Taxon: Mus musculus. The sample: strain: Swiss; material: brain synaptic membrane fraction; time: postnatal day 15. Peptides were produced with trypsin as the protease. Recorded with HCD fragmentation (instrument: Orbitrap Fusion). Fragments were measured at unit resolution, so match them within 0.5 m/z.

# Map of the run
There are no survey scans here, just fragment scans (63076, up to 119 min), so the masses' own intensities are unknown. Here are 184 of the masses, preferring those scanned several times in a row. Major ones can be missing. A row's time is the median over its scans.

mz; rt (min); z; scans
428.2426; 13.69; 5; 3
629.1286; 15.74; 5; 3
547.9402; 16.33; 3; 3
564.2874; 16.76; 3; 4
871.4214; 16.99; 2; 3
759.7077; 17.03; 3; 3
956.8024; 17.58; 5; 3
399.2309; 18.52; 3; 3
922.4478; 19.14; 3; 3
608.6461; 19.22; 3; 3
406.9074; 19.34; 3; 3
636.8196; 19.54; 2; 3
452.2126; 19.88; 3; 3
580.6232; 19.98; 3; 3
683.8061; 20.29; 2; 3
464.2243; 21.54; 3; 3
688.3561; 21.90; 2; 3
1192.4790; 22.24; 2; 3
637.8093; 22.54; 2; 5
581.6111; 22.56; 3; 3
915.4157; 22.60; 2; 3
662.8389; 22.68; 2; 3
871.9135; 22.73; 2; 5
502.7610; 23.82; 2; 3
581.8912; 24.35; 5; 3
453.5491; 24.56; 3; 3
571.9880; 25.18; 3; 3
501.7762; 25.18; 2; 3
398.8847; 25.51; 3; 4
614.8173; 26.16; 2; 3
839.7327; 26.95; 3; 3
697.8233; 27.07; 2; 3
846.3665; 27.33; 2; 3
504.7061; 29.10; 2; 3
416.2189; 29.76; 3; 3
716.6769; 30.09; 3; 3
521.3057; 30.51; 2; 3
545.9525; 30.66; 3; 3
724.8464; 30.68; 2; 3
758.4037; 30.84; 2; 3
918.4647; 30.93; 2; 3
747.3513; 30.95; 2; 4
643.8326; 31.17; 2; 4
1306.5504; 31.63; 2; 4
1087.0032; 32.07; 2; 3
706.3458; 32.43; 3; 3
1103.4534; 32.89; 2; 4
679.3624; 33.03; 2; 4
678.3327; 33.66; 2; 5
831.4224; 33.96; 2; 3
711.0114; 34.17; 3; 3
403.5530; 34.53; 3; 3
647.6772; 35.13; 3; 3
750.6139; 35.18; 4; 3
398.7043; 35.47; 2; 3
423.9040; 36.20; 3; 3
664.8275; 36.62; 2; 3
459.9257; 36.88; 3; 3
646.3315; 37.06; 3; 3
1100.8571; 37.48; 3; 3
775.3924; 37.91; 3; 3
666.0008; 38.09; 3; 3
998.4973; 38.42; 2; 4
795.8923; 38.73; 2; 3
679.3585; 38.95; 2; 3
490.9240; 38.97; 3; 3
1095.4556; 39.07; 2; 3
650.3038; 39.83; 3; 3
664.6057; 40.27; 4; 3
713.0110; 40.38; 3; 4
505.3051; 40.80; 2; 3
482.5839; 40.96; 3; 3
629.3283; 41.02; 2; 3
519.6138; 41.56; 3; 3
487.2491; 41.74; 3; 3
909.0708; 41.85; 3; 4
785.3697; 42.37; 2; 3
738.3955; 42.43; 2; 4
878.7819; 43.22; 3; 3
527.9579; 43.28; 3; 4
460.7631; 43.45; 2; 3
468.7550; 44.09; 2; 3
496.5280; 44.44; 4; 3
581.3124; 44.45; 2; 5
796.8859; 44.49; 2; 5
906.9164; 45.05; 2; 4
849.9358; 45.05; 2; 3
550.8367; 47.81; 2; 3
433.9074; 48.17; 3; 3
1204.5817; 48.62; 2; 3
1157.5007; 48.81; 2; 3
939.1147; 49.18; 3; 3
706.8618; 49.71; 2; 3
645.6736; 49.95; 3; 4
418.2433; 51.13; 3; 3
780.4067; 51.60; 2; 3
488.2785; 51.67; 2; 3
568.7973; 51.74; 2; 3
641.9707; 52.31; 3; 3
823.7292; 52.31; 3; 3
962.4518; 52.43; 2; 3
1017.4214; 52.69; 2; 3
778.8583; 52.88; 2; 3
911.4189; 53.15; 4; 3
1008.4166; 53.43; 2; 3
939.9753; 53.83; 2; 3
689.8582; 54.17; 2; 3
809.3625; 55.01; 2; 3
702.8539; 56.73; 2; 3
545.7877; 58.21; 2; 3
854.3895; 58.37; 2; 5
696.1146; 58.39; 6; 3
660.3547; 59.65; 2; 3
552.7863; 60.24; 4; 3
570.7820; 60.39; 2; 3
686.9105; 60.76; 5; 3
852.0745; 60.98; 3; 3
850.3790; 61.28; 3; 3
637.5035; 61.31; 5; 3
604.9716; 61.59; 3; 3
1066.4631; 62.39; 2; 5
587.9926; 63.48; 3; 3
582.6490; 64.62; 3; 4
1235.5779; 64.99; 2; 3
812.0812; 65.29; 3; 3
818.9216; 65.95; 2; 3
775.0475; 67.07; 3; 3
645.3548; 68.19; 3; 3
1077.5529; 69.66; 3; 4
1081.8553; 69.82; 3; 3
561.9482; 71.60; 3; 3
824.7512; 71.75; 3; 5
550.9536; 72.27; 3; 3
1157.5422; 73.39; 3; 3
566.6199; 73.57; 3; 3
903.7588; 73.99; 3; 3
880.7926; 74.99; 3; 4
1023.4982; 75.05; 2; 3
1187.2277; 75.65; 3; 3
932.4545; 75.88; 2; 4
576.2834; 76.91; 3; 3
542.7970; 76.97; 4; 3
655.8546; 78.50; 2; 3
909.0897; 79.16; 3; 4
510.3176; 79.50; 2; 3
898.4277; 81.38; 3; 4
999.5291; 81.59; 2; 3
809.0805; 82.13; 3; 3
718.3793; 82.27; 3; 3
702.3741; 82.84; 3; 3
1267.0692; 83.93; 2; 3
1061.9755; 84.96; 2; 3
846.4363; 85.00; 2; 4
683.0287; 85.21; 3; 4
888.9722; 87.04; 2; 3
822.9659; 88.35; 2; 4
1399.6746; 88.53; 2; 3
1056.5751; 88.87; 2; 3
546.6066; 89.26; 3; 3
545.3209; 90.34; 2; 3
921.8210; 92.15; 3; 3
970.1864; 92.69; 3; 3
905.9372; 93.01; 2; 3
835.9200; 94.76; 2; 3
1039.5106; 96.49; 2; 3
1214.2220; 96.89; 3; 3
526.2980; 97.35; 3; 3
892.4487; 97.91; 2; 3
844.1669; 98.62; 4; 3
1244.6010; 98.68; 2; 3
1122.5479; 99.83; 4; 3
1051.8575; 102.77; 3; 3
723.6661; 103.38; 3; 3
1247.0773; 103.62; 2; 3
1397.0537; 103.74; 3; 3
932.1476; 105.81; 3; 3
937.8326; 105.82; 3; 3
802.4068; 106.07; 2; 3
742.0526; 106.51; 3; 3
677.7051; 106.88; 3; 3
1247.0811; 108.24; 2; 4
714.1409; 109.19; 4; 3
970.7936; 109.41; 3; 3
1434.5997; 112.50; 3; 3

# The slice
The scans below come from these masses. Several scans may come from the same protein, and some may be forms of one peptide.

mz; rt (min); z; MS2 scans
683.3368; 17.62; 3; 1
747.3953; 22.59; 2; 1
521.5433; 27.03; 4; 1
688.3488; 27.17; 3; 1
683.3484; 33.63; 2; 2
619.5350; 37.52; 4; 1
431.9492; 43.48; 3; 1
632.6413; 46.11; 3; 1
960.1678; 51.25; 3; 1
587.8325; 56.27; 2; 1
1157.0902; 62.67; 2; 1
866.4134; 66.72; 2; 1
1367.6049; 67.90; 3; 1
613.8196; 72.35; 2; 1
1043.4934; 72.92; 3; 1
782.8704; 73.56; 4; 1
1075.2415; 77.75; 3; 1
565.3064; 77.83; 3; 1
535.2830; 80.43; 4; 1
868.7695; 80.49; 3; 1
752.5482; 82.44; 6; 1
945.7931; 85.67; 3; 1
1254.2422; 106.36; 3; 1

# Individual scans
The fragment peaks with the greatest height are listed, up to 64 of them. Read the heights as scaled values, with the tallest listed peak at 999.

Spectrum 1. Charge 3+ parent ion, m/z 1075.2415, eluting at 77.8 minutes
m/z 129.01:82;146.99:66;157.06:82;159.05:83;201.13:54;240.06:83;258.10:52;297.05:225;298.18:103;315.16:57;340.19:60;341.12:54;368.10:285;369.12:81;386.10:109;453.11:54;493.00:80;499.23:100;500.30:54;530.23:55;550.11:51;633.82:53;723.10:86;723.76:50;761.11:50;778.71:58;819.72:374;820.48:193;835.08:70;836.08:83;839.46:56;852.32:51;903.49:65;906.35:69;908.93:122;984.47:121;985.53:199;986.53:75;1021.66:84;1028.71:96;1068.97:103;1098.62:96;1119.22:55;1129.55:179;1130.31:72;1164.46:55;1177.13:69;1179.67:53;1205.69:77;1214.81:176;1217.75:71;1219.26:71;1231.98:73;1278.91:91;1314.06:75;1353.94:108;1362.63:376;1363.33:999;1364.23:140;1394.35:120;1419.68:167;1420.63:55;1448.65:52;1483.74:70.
Putative peptide: EQGALPAQAVSLSGSQESSPTVLPTQELLRK as its M+2 isotope
Certainty: likely
Also possible: EQGALPAQAVSLSGSQESSPTVLPTQ[Deamidated]ELLRK as its M+1 isotope - long shot; EQGALPAQAVSLSGSQ[Deamidated]ESSPTVLPTQELLRK as its M+1 isotope - long shot
The extra dalton could be deamidation or an isotope peak.
Explained peaks for the leading candidate:
ion	m/z
y1-H2O	129.01
y1	146.99
b2-H2O	240.06
b2	258.10
b3-H2O	297.05
b3	315.16
b4-H2O	368.10
b4-H2O 13C	369.12
b4	386.10
y8++	493.00
b5	499.23
y8	984.47
y18++	985.53
y21++	1129.55
y10-NH3	1179.67
y26++	1362.63

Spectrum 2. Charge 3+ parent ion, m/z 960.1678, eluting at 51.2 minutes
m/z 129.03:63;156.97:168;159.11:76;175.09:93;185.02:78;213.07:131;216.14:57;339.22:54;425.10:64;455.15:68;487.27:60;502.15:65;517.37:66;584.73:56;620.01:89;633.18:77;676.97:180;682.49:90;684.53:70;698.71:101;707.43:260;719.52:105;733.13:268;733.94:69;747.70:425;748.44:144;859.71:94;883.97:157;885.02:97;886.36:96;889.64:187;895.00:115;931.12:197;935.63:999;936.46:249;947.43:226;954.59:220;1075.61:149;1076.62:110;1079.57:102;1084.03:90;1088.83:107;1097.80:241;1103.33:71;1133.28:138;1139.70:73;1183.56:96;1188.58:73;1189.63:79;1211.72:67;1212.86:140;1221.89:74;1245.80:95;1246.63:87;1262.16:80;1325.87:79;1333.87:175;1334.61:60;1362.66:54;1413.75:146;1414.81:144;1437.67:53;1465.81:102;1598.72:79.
Putative peptide: LVGSEQAPGRDKNIPAGLQSMNQALQR
Certainty: near certain
Explained peaks:
ion	m/z
y1-H2O	156.97
y1	175.09
a2	185.02
b2	213.07
b4-H2O	339.22
y4	487.27
b12++	620.01
b13++	676.97
y13++	707.43
b14++	733.13
b25+++	859.71
y25+++	889.64
y8	947.43
y9 or b21++	1075.61
y20++	1097.80
y21++	1133.28
y10	1188.58
y11	1245.80
y11 13C	1246.63
y25++	1333.87
b13-H2O	1334.61
y13	1413.75
y13 13C	1414.81
b14	1465.81

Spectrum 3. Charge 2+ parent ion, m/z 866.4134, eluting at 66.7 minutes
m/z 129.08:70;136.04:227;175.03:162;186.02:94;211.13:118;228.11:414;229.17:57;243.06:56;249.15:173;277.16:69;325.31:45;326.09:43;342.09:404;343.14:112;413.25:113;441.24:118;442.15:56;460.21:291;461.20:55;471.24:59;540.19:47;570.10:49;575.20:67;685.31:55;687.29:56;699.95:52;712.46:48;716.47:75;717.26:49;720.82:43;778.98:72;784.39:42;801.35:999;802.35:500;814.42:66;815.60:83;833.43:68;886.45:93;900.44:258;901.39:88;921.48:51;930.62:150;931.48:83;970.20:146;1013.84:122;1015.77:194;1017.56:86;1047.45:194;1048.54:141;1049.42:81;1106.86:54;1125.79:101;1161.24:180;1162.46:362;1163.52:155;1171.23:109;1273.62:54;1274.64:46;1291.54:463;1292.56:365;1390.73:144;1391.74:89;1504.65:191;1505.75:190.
Putative peptide: VQNVEDFVPEDGLDR
Certainty: near certain
Explained peaks:
ion	m/z
y1	175.03
b2-NH3	211.13
b2	228.11
b3-NH3	325.31
b3	342.09
a4	413.25
b4	441.24
y4	460.21
y4 13C	461.20
y5	575.20
b6	685.31
y6-NH3	687.29
y7-NH3	784.39
y7	801.35
y7 13C	802.35
b7-H2O	814.42
y8	900.44
y8 13C	901.39
y9	1047.45
y9 13C	1048.54
y10	1162.46
y10 13C	1163.52
y11-H2O	1273.62
y11-H2O 13C	1274.64
y11	1291.54
y11 13C	1292.56
y12	1390.73
y12 13C	1391.74
y13	1504.65
y13 13C	1505.75

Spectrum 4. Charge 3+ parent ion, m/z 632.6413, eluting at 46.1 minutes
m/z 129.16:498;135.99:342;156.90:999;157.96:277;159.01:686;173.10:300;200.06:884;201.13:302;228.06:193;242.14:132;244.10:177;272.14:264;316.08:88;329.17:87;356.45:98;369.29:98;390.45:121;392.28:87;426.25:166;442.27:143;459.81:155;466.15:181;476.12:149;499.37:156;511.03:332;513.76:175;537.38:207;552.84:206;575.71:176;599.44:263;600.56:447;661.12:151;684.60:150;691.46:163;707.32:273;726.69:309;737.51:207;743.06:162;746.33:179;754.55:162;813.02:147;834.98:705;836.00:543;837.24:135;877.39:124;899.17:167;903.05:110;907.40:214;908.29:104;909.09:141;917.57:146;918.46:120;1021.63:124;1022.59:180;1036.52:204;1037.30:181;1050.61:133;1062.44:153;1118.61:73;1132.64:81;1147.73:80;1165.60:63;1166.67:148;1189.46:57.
Putative peptide: NISLSSEEEAEGLAGHPR
Certainty: near certain
Explained peaks:
ion	m/z
a2	200.06
b2	228.06
y2	272.14
y4	466.15
y13++	691.46
y7	707.32
b16++	813.02
y16++	834.98
y9	907.40
y9 13C	908.29
y10	1036.52
y11	1165.60
b11	1189.46

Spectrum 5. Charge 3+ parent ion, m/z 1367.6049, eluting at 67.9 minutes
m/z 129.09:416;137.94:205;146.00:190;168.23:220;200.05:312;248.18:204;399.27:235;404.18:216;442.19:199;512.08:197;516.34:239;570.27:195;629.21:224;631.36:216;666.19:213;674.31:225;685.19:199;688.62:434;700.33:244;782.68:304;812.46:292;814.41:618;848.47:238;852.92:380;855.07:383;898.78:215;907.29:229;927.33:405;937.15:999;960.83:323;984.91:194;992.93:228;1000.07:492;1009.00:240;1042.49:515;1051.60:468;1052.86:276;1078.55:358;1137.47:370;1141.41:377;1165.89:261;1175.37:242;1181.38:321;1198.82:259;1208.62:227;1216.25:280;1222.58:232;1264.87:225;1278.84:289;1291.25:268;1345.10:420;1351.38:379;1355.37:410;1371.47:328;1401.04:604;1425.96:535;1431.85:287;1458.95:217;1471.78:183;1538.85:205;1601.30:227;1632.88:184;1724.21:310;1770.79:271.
Putative peptide: VGAKGPQQDSDSDDGEALGGN[Deamidated]PMVAGFQDDVDIEDQTHGK
Certainty: long shot
Also possible: VGAKGPQQDSDSDDGEALGGNPMVAGFQ[Deamidated]DDVDIEDQTHGK - long shot; VGAKGPQQDSDSDDGEALGGNPMVAGFQDDVDIEDQTHGK as its M+1 isotope - long shot
Explained peaks for the leading candidate:
ion	m/z
a2 or y1-H2O	129.09
a3	200.05
y4	442.19
y5	570.27
y6	685.19
y7	814.41
y8	927.33
y9	1042.49
y19++	1051.60
y21++	1137.47
y10	1141.41
y22++	1165.89
y23++	1222.58
y26++	1351.38
y12	1371.47
b30-H2O++	1471.78
b18	1770.79

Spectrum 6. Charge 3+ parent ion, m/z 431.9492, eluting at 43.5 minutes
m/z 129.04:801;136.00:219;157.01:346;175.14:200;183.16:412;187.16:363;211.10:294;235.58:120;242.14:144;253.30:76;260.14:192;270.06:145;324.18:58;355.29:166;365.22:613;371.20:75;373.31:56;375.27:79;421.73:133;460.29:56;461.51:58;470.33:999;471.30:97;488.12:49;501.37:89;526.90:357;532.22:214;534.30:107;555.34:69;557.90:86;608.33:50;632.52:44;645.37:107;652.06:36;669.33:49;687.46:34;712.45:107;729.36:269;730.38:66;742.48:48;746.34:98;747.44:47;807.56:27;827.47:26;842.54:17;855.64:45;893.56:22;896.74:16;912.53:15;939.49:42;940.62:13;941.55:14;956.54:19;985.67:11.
Putative peptide: IKIPIPTSLRR
Certainty: near certain
Explained peaks:
ion	m/z
y1-H2O	157.01
y1	175.14
b2	242.14
b3	355.29
y6++	365.22
b7-H2O++	373.31
y7++	421.73
y8++	470.33
y9++	526.90
y5	632.52
y6-NH3	712.45
y6	729.36
y6 13C	730.38
y7	842.54
y8	939.49
y8 13C	940.62

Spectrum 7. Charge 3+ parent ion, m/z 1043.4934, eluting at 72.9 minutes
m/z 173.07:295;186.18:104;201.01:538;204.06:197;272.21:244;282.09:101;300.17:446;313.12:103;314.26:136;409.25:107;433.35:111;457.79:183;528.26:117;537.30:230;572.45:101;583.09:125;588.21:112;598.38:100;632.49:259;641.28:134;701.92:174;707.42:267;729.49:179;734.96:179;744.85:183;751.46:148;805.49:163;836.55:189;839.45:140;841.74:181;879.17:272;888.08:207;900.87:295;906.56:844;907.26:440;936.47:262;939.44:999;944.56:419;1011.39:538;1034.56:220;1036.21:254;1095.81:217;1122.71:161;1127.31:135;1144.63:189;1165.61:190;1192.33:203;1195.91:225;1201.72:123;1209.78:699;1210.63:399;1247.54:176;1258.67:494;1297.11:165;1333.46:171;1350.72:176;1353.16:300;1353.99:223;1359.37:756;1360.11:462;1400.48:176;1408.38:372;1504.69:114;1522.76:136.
Relative to scan 4, this peptide measures about 1232.56 Da heavier. Shared peaks include that scan's y2, y7, y9 and y11.
Putative peptide: SLLPSDPMPSKNIS[Phospho]LSSEEEAEGLAGHPR
Certainty: toss-up
Also possible: SLLPSDPMPSKNISLS[Phospho]SEEEAEGLAGHPR - long shot; SLLPSDPMPSKNISLSS[Phospho]EEEAEGLAGHPR - long shot; SLLPSDPMPS[Phospho]KNISLSSEEEAEGLAGHPR - long shot
Too few site-determining ions to place the modification firmly.
Explained peaks for the leading candidate:
ion	m/z
a2	173.07
b2	201.01
y2	272.21
b3	314.26
y3	409.25
y15+++	528.26
y5	537.30
y7	707.42
y14++	734.96
y8	836.55
y23+++	839.45
y26-H3PO4+++ or y25+++	906.56
y9	907.26
y26+++ or y18-H3PO4++	939.44
y20++ or y21-H3PO4++	1095.81
y21++	1144.63
y11	1165.61
y23-H3PO4++ or y22++	1209.78
b24-H3PO4++	1247.54
y23++	1258.67
y25-H2O++	1350.72
y25++	1360.11
y26++	1408.38

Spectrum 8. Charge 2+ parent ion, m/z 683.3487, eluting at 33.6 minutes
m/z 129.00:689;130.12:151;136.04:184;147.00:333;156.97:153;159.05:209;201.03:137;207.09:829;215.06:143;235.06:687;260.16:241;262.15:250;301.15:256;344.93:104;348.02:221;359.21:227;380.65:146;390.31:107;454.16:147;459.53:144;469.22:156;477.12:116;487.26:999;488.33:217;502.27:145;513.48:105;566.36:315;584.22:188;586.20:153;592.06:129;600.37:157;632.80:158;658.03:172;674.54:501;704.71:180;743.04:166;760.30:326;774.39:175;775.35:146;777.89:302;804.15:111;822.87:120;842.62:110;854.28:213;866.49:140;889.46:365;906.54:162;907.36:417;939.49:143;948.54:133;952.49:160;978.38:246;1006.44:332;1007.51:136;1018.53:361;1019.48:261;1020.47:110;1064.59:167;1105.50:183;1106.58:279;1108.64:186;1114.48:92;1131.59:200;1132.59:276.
Putative peptide: SFLEDTSVPKDK
Certainty: near certain
Explained peaks:
ion	m/z
y1-H2O	129.00
y1	147.00
a2	207.09
b2	235.06
y2	262.15
b3	348.02
y3	390.31
y4-H2O	469.22
b4	477.12
y4	487.26
y4 13C	488.33
y10++	566.36
y5	586.20
precursor-H2O++	674.54
y7	774.39
y8	889.46
y9	1018.53
y9 13C	1019.48
y10	1131.59

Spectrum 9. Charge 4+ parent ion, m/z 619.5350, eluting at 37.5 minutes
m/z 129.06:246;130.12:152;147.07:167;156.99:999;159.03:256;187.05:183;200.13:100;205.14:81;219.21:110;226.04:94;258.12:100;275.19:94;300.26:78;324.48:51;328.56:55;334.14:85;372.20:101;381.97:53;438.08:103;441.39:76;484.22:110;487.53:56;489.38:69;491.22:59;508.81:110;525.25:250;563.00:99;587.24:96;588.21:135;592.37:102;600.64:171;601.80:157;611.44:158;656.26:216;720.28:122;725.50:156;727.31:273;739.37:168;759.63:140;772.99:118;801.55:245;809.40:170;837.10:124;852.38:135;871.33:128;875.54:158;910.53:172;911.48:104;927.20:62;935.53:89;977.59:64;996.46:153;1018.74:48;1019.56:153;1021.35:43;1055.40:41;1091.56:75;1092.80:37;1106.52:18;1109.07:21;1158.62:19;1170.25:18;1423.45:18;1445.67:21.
Putative peptide: GELSEDRHKQYEEFAMSYQK
Certainty: near certain
Explained peaks:
ion	m/z
y1-H2O	129.06
y1	147.07
a2	159.03
b2	187.05
y2-NH3	258.12
y2	275.19
b3	300.26
y5++	328.56
y3 or y7++	438.08
y4	525.25
y5	656.26
y6	727.31
b13++	801.55
b15++	910.53
b17++	1019.56
y11	1423.45

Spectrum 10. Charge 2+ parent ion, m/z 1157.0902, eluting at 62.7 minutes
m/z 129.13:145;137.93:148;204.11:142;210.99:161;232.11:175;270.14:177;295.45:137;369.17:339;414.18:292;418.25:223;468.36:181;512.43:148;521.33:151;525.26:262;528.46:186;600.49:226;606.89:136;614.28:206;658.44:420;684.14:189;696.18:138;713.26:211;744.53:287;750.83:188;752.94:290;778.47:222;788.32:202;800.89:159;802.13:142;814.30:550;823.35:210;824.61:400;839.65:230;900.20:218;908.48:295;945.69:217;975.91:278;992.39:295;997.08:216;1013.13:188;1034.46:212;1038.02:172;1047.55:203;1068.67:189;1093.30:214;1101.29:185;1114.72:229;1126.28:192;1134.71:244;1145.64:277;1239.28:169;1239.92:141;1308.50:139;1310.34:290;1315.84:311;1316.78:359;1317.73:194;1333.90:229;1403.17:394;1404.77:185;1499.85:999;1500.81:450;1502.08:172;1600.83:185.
Putative peptide: GTSPAAEVTPSPPEPAPALEAPAR
Certainty: very likely
Explained peaks:
ion	m/z
b5 or y4	414.18
y5-H2O	525.26
b7	614.28
y13++	658.44
b8	713.26
y16++	800.89
b9	814.30
y8	824.61
y10	992.39
y21++	1034.46
y13	1315.84
y14	1403.17
y15	1499.85
y15 13C	1500.81
y16	1600.83

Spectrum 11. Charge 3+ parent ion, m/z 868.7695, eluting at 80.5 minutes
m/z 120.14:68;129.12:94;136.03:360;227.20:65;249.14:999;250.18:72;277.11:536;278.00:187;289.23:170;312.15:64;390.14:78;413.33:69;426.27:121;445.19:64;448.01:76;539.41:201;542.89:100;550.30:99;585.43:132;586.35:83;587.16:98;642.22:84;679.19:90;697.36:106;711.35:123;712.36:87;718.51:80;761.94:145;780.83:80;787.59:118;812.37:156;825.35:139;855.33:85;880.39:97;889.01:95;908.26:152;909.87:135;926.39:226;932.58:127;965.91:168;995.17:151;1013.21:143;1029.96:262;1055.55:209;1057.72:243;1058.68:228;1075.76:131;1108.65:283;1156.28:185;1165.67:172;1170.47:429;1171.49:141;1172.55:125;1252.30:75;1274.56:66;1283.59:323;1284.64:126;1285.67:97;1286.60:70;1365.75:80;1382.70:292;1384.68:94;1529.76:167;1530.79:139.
Putative peptide: YILTGDGAGNLFVIDENTGDIHAAK
Certainty: near certain
Explained peaks:
ion	m/z
imm F	120.14
y1-H2O	129.12
imm Y	136.03
a2	249.14
b2	277.11
y3	289.23
b3	390.14
y4	426.27
y5	539.41
y7	711.35
y8	812.37
y9	926.39
y10	1055.55
y21++	1057.72
y11	1170.47
y11 13C	1171.49
y12	1283.59
y12 13C	1284.64
y13-NH3	1365.75
y13	1382.70
y14	1529.76
y14 13C	1530.79

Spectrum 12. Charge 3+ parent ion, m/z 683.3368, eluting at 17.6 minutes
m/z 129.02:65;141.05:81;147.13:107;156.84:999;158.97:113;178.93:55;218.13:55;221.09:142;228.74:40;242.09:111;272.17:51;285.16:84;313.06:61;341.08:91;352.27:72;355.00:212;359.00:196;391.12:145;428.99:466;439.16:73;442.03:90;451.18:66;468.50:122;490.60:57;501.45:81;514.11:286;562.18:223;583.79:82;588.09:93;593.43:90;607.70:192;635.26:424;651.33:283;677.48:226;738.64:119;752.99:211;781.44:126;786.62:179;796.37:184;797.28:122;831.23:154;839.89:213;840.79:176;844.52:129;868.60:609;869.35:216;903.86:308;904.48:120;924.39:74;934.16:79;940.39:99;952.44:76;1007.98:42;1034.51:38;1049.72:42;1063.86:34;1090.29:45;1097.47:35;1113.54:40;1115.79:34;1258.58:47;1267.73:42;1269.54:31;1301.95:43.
Putative peptide: SGPAGSSGGRGGAGGPGPGIGGPAGR
Certainty: very likely
Explained peaks:
ion	m/z
b3	242.09
y3-H2O or a4	285.16
b4	313.06
b5-H2O	352.27
y11++	468.50
y6	514.11
y24+++	635.26
precursor-H2O+++	677.48
y19++	752.99
y9	781.44
y21++	839.89
y22++	868.60
y23++	903.86
y24++	952.44
y13	1049.72
b15	1113.54
b17	1267.73

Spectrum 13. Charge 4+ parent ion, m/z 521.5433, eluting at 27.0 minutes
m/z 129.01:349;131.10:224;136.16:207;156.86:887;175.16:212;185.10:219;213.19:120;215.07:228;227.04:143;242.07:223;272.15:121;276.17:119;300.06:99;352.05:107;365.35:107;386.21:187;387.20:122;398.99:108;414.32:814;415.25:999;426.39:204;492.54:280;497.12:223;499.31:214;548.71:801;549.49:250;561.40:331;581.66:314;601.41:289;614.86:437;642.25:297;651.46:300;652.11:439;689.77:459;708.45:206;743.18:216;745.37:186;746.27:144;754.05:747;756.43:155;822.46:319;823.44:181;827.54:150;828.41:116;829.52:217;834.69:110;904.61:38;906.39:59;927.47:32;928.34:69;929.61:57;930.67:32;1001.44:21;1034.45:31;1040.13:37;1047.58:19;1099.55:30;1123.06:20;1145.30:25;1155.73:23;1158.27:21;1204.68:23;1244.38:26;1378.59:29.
Putative peptide: LQVVHQEQQAAPRPALAAR
Certainty: near certain
Explained peaks:
ion	m/z
y1	175.16
b2	242.07
y6++ or y3-NH3	300.06
y8++	426.39
y10++ or y14-H2O+++	497.12
y15+++	548.71
y11++	561.40
b10++ or y16+++	581.66
y17+++	614.86
y13++	689.77
y14++	754.05
y15++	822.46
b15++	827.54
b7 or y8-NH3	834.69
y13	1378.59

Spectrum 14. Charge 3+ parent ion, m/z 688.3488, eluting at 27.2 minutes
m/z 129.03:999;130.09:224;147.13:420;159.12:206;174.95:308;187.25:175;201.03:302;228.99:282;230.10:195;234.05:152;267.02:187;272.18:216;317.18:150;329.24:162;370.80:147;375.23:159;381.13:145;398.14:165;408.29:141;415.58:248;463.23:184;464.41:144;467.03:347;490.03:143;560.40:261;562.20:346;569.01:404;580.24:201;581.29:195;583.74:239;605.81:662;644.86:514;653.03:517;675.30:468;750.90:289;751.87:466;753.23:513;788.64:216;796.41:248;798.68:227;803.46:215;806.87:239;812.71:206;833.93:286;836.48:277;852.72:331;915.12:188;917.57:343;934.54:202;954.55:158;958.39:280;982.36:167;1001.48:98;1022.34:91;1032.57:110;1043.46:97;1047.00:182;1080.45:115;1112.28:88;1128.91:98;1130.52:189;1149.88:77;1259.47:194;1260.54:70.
Putative peptide: VEEHEETFEEKLVSTKK as its M+1 isotope
Certainty: near certain
Explained peaks:
ion	m/z
y1-H2O	129.03
y1	147.13
a2	201.03
b2	228.99
y4	463.23
y8++	467.03
y5	562.20
y14+++	569.01
y6	675.30
b12++	750.90
b6	753.23
y7	803.46
y14++	852.72
y15++	917.57
b16++	958.39
y16++	982.36
y9-H2O	1043.46
b10	1259.47
b10 13C	1260.54

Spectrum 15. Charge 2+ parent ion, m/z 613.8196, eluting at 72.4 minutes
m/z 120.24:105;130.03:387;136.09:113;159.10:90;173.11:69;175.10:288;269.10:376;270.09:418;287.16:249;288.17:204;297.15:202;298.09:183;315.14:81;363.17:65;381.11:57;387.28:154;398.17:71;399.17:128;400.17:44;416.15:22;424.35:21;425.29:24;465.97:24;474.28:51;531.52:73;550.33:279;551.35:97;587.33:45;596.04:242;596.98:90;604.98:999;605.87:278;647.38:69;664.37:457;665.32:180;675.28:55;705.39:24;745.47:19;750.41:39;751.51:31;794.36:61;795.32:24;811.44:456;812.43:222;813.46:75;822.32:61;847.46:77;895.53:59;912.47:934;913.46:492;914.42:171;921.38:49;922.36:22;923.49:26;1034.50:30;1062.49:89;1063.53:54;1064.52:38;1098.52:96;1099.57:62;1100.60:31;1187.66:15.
Putative peptide: QWTFNYVLR
Certainty: near certain
Explained peaks:
ion	m/z
imm F	120.24
imm Y	136.09
imm W	159.10
y1	175.10
y2-H2O	270.09
a2	287.16
y2	288.17
b2-H2O	297.15
b2	315.14
y3	387.28
b3-H2O	398.17
b3-NH3	399.17
b3-NH3 13C	400.17
b3	416.15
y4	550.33
y4 13C	551.35
precursor-H2O++	604.98
y5-NH3	647.38
y5	664.37
y5 13C	665.32
y6-NH3	794.36
y6-NH3 13C	795.32
y6	811.44
y6 13C	812.43
b6-H2O	822.32
y7-NH3	895.53
y7	912.47
y7 13C	913.46
b7-H2O	921.38
b8-H2O	1034.50
y8	1098.52
y8 13C	1099.57

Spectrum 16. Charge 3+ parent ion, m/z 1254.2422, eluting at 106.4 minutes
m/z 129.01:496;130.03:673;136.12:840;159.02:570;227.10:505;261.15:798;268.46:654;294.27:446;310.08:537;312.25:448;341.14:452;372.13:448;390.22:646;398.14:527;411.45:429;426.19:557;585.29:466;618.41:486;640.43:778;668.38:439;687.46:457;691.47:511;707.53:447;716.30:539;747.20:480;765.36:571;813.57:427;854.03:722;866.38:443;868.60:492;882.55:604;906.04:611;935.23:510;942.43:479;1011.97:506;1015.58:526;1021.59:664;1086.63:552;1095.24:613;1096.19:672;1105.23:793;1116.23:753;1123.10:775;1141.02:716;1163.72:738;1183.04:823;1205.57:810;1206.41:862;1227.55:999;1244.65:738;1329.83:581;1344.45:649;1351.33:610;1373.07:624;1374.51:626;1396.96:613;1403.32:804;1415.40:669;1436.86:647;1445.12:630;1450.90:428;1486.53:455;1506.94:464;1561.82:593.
Putative peptide: unidentified

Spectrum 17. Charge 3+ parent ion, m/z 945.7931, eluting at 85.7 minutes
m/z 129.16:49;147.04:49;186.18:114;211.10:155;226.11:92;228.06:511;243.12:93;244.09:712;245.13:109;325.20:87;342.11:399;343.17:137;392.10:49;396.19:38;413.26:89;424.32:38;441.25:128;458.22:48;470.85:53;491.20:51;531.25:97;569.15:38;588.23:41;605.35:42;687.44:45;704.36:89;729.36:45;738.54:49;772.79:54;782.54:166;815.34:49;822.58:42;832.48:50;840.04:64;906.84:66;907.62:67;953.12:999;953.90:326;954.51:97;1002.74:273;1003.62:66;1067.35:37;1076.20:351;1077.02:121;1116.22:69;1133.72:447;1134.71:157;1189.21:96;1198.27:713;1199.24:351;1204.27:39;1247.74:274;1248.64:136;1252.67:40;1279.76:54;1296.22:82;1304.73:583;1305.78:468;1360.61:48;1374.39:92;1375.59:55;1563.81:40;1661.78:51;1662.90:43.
Relative to scan 3, this peptide measures about 1103.55 Da heavier. Shared peaks include scan 3's b2, b3 and b4. Shifted by that mass: that scan's y4 to 1563.81 (y14 here).
Putative peptide: VQNVEDFVPEDGLDRSFLEDTSVPK
Certainty: near certain
Explained peaks:
ion	m/z
y1	147.04
b2-NH3	211.10
y2-H2O	226.11
b2	228.06
y2	244.09
y3-H2O	325.20
b3	342.11
y3	343.17
y4-NH3 or a4	413.26
b4	441.25
y5	531.25
y14++	782.54
b7-NH3	815.34
y15++	840.04
y17++	953.12
y18++	1002.74
y19++	1076.20
y20++	1133.72
y21-H2O++	1189.21
y21++	1198.27
y22++	1247.74
y23++	1304.73
y14	1563.81
y15-NH3	1661.78
y15-NH3 13C	1662.90

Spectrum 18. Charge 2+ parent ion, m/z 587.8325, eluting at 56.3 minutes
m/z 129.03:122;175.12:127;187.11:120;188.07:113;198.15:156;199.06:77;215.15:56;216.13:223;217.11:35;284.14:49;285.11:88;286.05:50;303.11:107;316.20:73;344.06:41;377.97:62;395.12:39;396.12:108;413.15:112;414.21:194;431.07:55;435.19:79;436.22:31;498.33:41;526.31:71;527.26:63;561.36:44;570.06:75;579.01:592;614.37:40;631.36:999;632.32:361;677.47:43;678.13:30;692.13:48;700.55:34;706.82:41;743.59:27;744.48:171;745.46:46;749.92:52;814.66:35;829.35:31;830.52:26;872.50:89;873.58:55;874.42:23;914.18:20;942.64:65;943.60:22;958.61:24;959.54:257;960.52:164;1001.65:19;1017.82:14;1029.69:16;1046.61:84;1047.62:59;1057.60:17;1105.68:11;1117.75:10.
Putative peptide: QSSQIPVFIR
Certainty: near certain
Explained peaks:
ion	m/z
y1	175.12
b2-H2O	198.15
b2	216.13
b3-H2O	285.11
b3	303.11
y5++	316.20
b4-H2O	413.15
b4-NH3	414.21
b4	431.07
y3	435.19
y3 13C	436.22
b5-H2O	526.31
precursor-H2O++	579.01
y5-NH3	614.37
y5	631.36
y5 13C	632.32
y6	744.48
y6 13C	745.46
y7	872.50
y7 13C	873.58
y8	959.54
y8 13C	960.52
y9	1046.61
y9 13C	1047.62

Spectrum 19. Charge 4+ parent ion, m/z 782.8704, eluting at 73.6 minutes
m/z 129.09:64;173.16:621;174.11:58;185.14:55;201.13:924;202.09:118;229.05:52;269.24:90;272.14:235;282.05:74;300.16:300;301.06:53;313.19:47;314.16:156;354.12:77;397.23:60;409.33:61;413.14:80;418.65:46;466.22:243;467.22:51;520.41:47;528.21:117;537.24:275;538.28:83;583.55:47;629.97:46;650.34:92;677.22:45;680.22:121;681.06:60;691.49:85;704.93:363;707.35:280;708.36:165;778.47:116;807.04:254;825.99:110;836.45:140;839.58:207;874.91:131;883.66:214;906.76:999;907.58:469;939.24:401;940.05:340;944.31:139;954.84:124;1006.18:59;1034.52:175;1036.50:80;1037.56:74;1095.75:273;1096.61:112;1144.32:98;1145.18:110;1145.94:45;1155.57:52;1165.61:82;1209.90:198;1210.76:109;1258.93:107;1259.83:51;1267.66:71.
Putative peptide: SLLPSDPMPSKNIS[Phospho]LSSEEEAEGLAGHPR
Certainty: toss-up
Also possible: SLLPSDPMPSKNISLS[Phospho]SEEEAEGLAGHPR - toss-up; SLLPSDPMPSKNISLSS[Phospho]EEEAEGLAGHPR - long shot
Too few site-determining ions to place the modification firmly.
Explained peaks for the leading candidate:
ion	m/z
a2	173.16
b2	201.13
y5++	269.24
y2	272.14
b3	314.16
y7++	354.12
y3	409.33
y8++	418.65
y4	466.22
y4 13C	467.22
y15+++	528.21
y5	537.24
y5 13C	538.28
y6	650.34
y7	707.35
y7 13C	708.36
precursor-H2O++++	778.47
y22+++ or y23-H3PO4+++	807.04
y8	836.45
y23+++	839.58
y16++ or b16++	874.91
y25+++	906.76
y26+++	939.24
y10	1036.50
y21-H3PO4++ or y20++	1095.75
y21++	1144.32
y11	1165.61
y22++ or y23-H3PO4++	1209.90
y23++	1258.93
b12	1267.66

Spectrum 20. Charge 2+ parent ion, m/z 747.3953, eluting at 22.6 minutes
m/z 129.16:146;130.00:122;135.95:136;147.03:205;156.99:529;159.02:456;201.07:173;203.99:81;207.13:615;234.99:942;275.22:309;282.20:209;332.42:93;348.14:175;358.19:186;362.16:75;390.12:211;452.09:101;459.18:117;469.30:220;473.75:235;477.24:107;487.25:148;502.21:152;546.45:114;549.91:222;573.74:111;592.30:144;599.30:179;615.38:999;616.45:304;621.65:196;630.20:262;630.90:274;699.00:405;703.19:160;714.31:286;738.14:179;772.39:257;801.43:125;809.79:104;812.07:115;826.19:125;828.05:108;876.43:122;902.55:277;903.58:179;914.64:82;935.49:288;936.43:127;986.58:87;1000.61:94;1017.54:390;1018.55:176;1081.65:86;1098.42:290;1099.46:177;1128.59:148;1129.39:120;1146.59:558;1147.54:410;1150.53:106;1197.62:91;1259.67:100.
Relative to scan 8, the neutral mass is about 128.09 Da heavier. Recurring here: that scan's b2, b3, b4 and y1. Moved by the same mass: scan 8's y2 to 390.12 (y3 here), y4 to 615.38 (y5 here), y5 to 714.31 (y6 here), y7 to 902.55 (y8 here), y8 to 1017.54 (y9 here).
Putative peptide: SFLEDTSVPKDKK
Certainty: near certain
Explained peaks:
ion	m/z
y1	147.03
a2	207.13
b2	234.99
y2	275.22
b3	348.14
y3	390.12
b4-H2O	459.18
b4	477.24
b5	592.30
y5	615.38
y5 13C	616.45
y6	714.31
y7	801.43
y8	902.55
y8 13C	903.58
y9	1017.54
y9 13C	1018.55
y10-H2O	1128.59
y10-H2O 13C	1129.39
y10	1146.59
y10 13C	1147.54
y11	1259.67

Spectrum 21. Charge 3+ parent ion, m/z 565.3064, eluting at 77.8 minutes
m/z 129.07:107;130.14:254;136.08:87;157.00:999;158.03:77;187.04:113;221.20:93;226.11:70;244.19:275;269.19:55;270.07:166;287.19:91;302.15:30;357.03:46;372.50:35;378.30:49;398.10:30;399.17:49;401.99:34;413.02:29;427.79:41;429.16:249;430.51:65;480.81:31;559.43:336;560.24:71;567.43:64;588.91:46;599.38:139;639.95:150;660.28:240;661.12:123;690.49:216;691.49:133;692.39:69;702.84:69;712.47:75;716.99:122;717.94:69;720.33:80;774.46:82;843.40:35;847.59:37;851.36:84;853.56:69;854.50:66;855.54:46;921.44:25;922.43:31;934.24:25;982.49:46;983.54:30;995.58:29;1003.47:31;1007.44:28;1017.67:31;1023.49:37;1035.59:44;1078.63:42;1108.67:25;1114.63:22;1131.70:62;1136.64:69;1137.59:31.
Putative peptide: QWTFNYVLRELPK
Certainty: near certain
Explained peaks:
ion	m/z
y1-H2O	129.07
y1-NH3	130.14
imm Y	136.08
y2-H2O	226.11
y2	244.19
a2	287.19
b3-H2O	398.10
b3-NH3	399.17
y7++	427.79
precursor-H2O+++	559.43
y10++	639.95
b5-NH3 or b10-H2O++	660.28
y11++	690.49
b11-H2O++	716.99
b12++ or y12-H2O++	774.46
b7-H2O	921.44
y8	1017.67
y9	1131.70

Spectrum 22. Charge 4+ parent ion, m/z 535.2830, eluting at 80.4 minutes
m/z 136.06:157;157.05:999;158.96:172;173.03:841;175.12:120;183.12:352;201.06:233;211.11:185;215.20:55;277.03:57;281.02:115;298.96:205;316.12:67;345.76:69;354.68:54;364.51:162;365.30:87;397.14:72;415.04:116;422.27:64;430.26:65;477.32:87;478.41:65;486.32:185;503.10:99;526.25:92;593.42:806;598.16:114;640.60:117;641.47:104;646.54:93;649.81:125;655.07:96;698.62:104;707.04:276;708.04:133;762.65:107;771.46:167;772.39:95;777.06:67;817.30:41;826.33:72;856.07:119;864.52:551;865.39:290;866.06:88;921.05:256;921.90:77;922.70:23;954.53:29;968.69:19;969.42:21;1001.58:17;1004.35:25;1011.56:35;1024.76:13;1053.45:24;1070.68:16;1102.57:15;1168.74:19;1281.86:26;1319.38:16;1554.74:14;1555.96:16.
Putative peptide: TVPLWENIDVQDFIHRR
Certainty: near certain
Explained peaks:
ion	m/z
y1-H2O	157.05
imm W	158.96
a2	173.03
y1	175.12
b2-H2O	183.12
b2	201.06
y6++	422.27
b8++	477.32
y7++	486.32
y9++	593.42
y10++	649.81
y11++	707.04
y12-H2O++	762.65
y12++	771.46
y6-NH3	826.33
y13++	864.52
y14++	921.05
y7-NH3	954.53
y15++	969.42
y8	1070.68

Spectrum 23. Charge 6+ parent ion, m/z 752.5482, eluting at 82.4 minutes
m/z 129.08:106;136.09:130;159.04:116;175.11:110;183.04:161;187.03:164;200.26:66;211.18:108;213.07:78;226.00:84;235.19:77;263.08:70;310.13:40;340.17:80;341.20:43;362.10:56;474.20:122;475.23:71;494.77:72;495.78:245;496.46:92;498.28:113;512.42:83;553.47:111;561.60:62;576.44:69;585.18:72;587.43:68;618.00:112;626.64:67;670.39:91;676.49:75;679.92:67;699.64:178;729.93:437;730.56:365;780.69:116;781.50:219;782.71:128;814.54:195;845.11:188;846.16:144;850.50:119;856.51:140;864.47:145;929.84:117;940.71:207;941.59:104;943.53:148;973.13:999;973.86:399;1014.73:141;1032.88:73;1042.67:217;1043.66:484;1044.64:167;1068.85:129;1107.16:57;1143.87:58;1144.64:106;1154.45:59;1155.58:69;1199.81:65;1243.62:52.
Putative peptide: VSTDLLREGAPIEPDPPVSHWKPEAVQYYEDGARIEAAFR as its M+1 isotope
Certainty: very likely
Explained peaks:
ion	m/z
imm Y	136.09
imm W	159.04
y1	175.11
b2	187.03
y9++	495.78
b5-H2O	498.28
y10++	553.47
y11++ or b12-H2O++	618.00
y12++	699.64
y14++	845.11
y24+++	940.71
a9	943.53
y25+++	973.13
b10	1042.67
y27+++	1043.66
y19++	1107.16

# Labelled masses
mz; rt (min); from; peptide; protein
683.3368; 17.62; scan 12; SGPAGSSGGRGGAGGPGPGIGGPAGR; Cnot11
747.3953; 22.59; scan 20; SFLEDTSVPKDKK; Rabl6
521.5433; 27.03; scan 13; LQVVHQEQQAAPRPALAAR; Dcp1b
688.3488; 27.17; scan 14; VEEHEETFEEKLVSTKK as its M+1 isotope; Nefm
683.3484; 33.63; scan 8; SFLEDTSVPKDK; Rabl6
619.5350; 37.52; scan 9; GELSEDRHKQYEEFAMSYQK; Upf2
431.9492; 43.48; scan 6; IKIPIPTSLRR; Mrpl14
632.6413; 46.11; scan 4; NISLSSEEEAEGLAGHPR; Rabl6
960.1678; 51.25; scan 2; LVGSEQAPGRDKNIPAGLQSMNQALQR; Rabl6
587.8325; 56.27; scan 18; QSSQIPVFIR; Cdh9
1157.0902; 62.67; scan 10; GTSPAAEVTPSPPEPAPALEAPAR; Rabl6
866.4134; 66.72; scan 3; VQNVEDFVPEDGLDR; Rabl6
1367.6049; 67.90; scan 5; VGAKGPQQDSDSDDGEALGGN[Deamidated]PMVAGFQDDVDIEDQTHGK (modification uncertain); Rabl6
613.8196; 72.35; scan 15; QWTFNYVLR; Rabl6
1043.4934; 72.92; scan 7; SLLPSDPMPSKNIS[Phospho]LSSEEEAEGLAGHPR (site uncertain); Rabl6
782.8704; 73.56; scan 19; SLLPSDPMPSKNIS[Phospho]LSSEEEAEGLAGHPR (site uncertain); Rabl6
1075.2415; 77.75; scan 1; EQGALPAQAVSLSGSQESSPTVLPTQELLRK as its M+2 isotope (uncertain); Dcp1b
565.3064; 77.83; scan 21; QWTFNYVLRELPK; Rabl6
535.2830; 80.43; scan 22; TVPLWENIDVQDFIHRR; Cdh9
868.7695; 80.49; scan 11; YILTGDGAGNLFVIDENTGDIHAAK; Cdh9
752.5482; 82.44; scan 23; VSTDLLREGAPIEPDPPVSHWKPEAVQYYEDGARIEAAFR as its M+1 isotope; Pgam5
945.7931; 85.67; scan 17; VQNVEDFVPEDGLDRSFLEDTSVPK; Rabl6
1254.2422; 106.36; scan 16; unknown; -

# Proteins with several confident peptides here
- Scans 1 and 13: 2 peptides of mRNA-decapping enzyme 1B (Dcp1b, Q3U564). These scans cover residues 413-462 of its 578 residues.
- Scans 2, 3, 4, 5, 7, 8, 10, 15, 17, 19, 20 and 21: 11 peptides of Rab-like protein 6 (Rabl6, Q5U3K5). These scans cover residues 8-34, 152-164 and 375-495 of its 725 residues.
- Scans 11, 18 and 22: 3 peptides of Cadherin-9 (Cdh9, P70407). These scans cover residues 89-113, 467-476 and 702-718 of its 786 residues.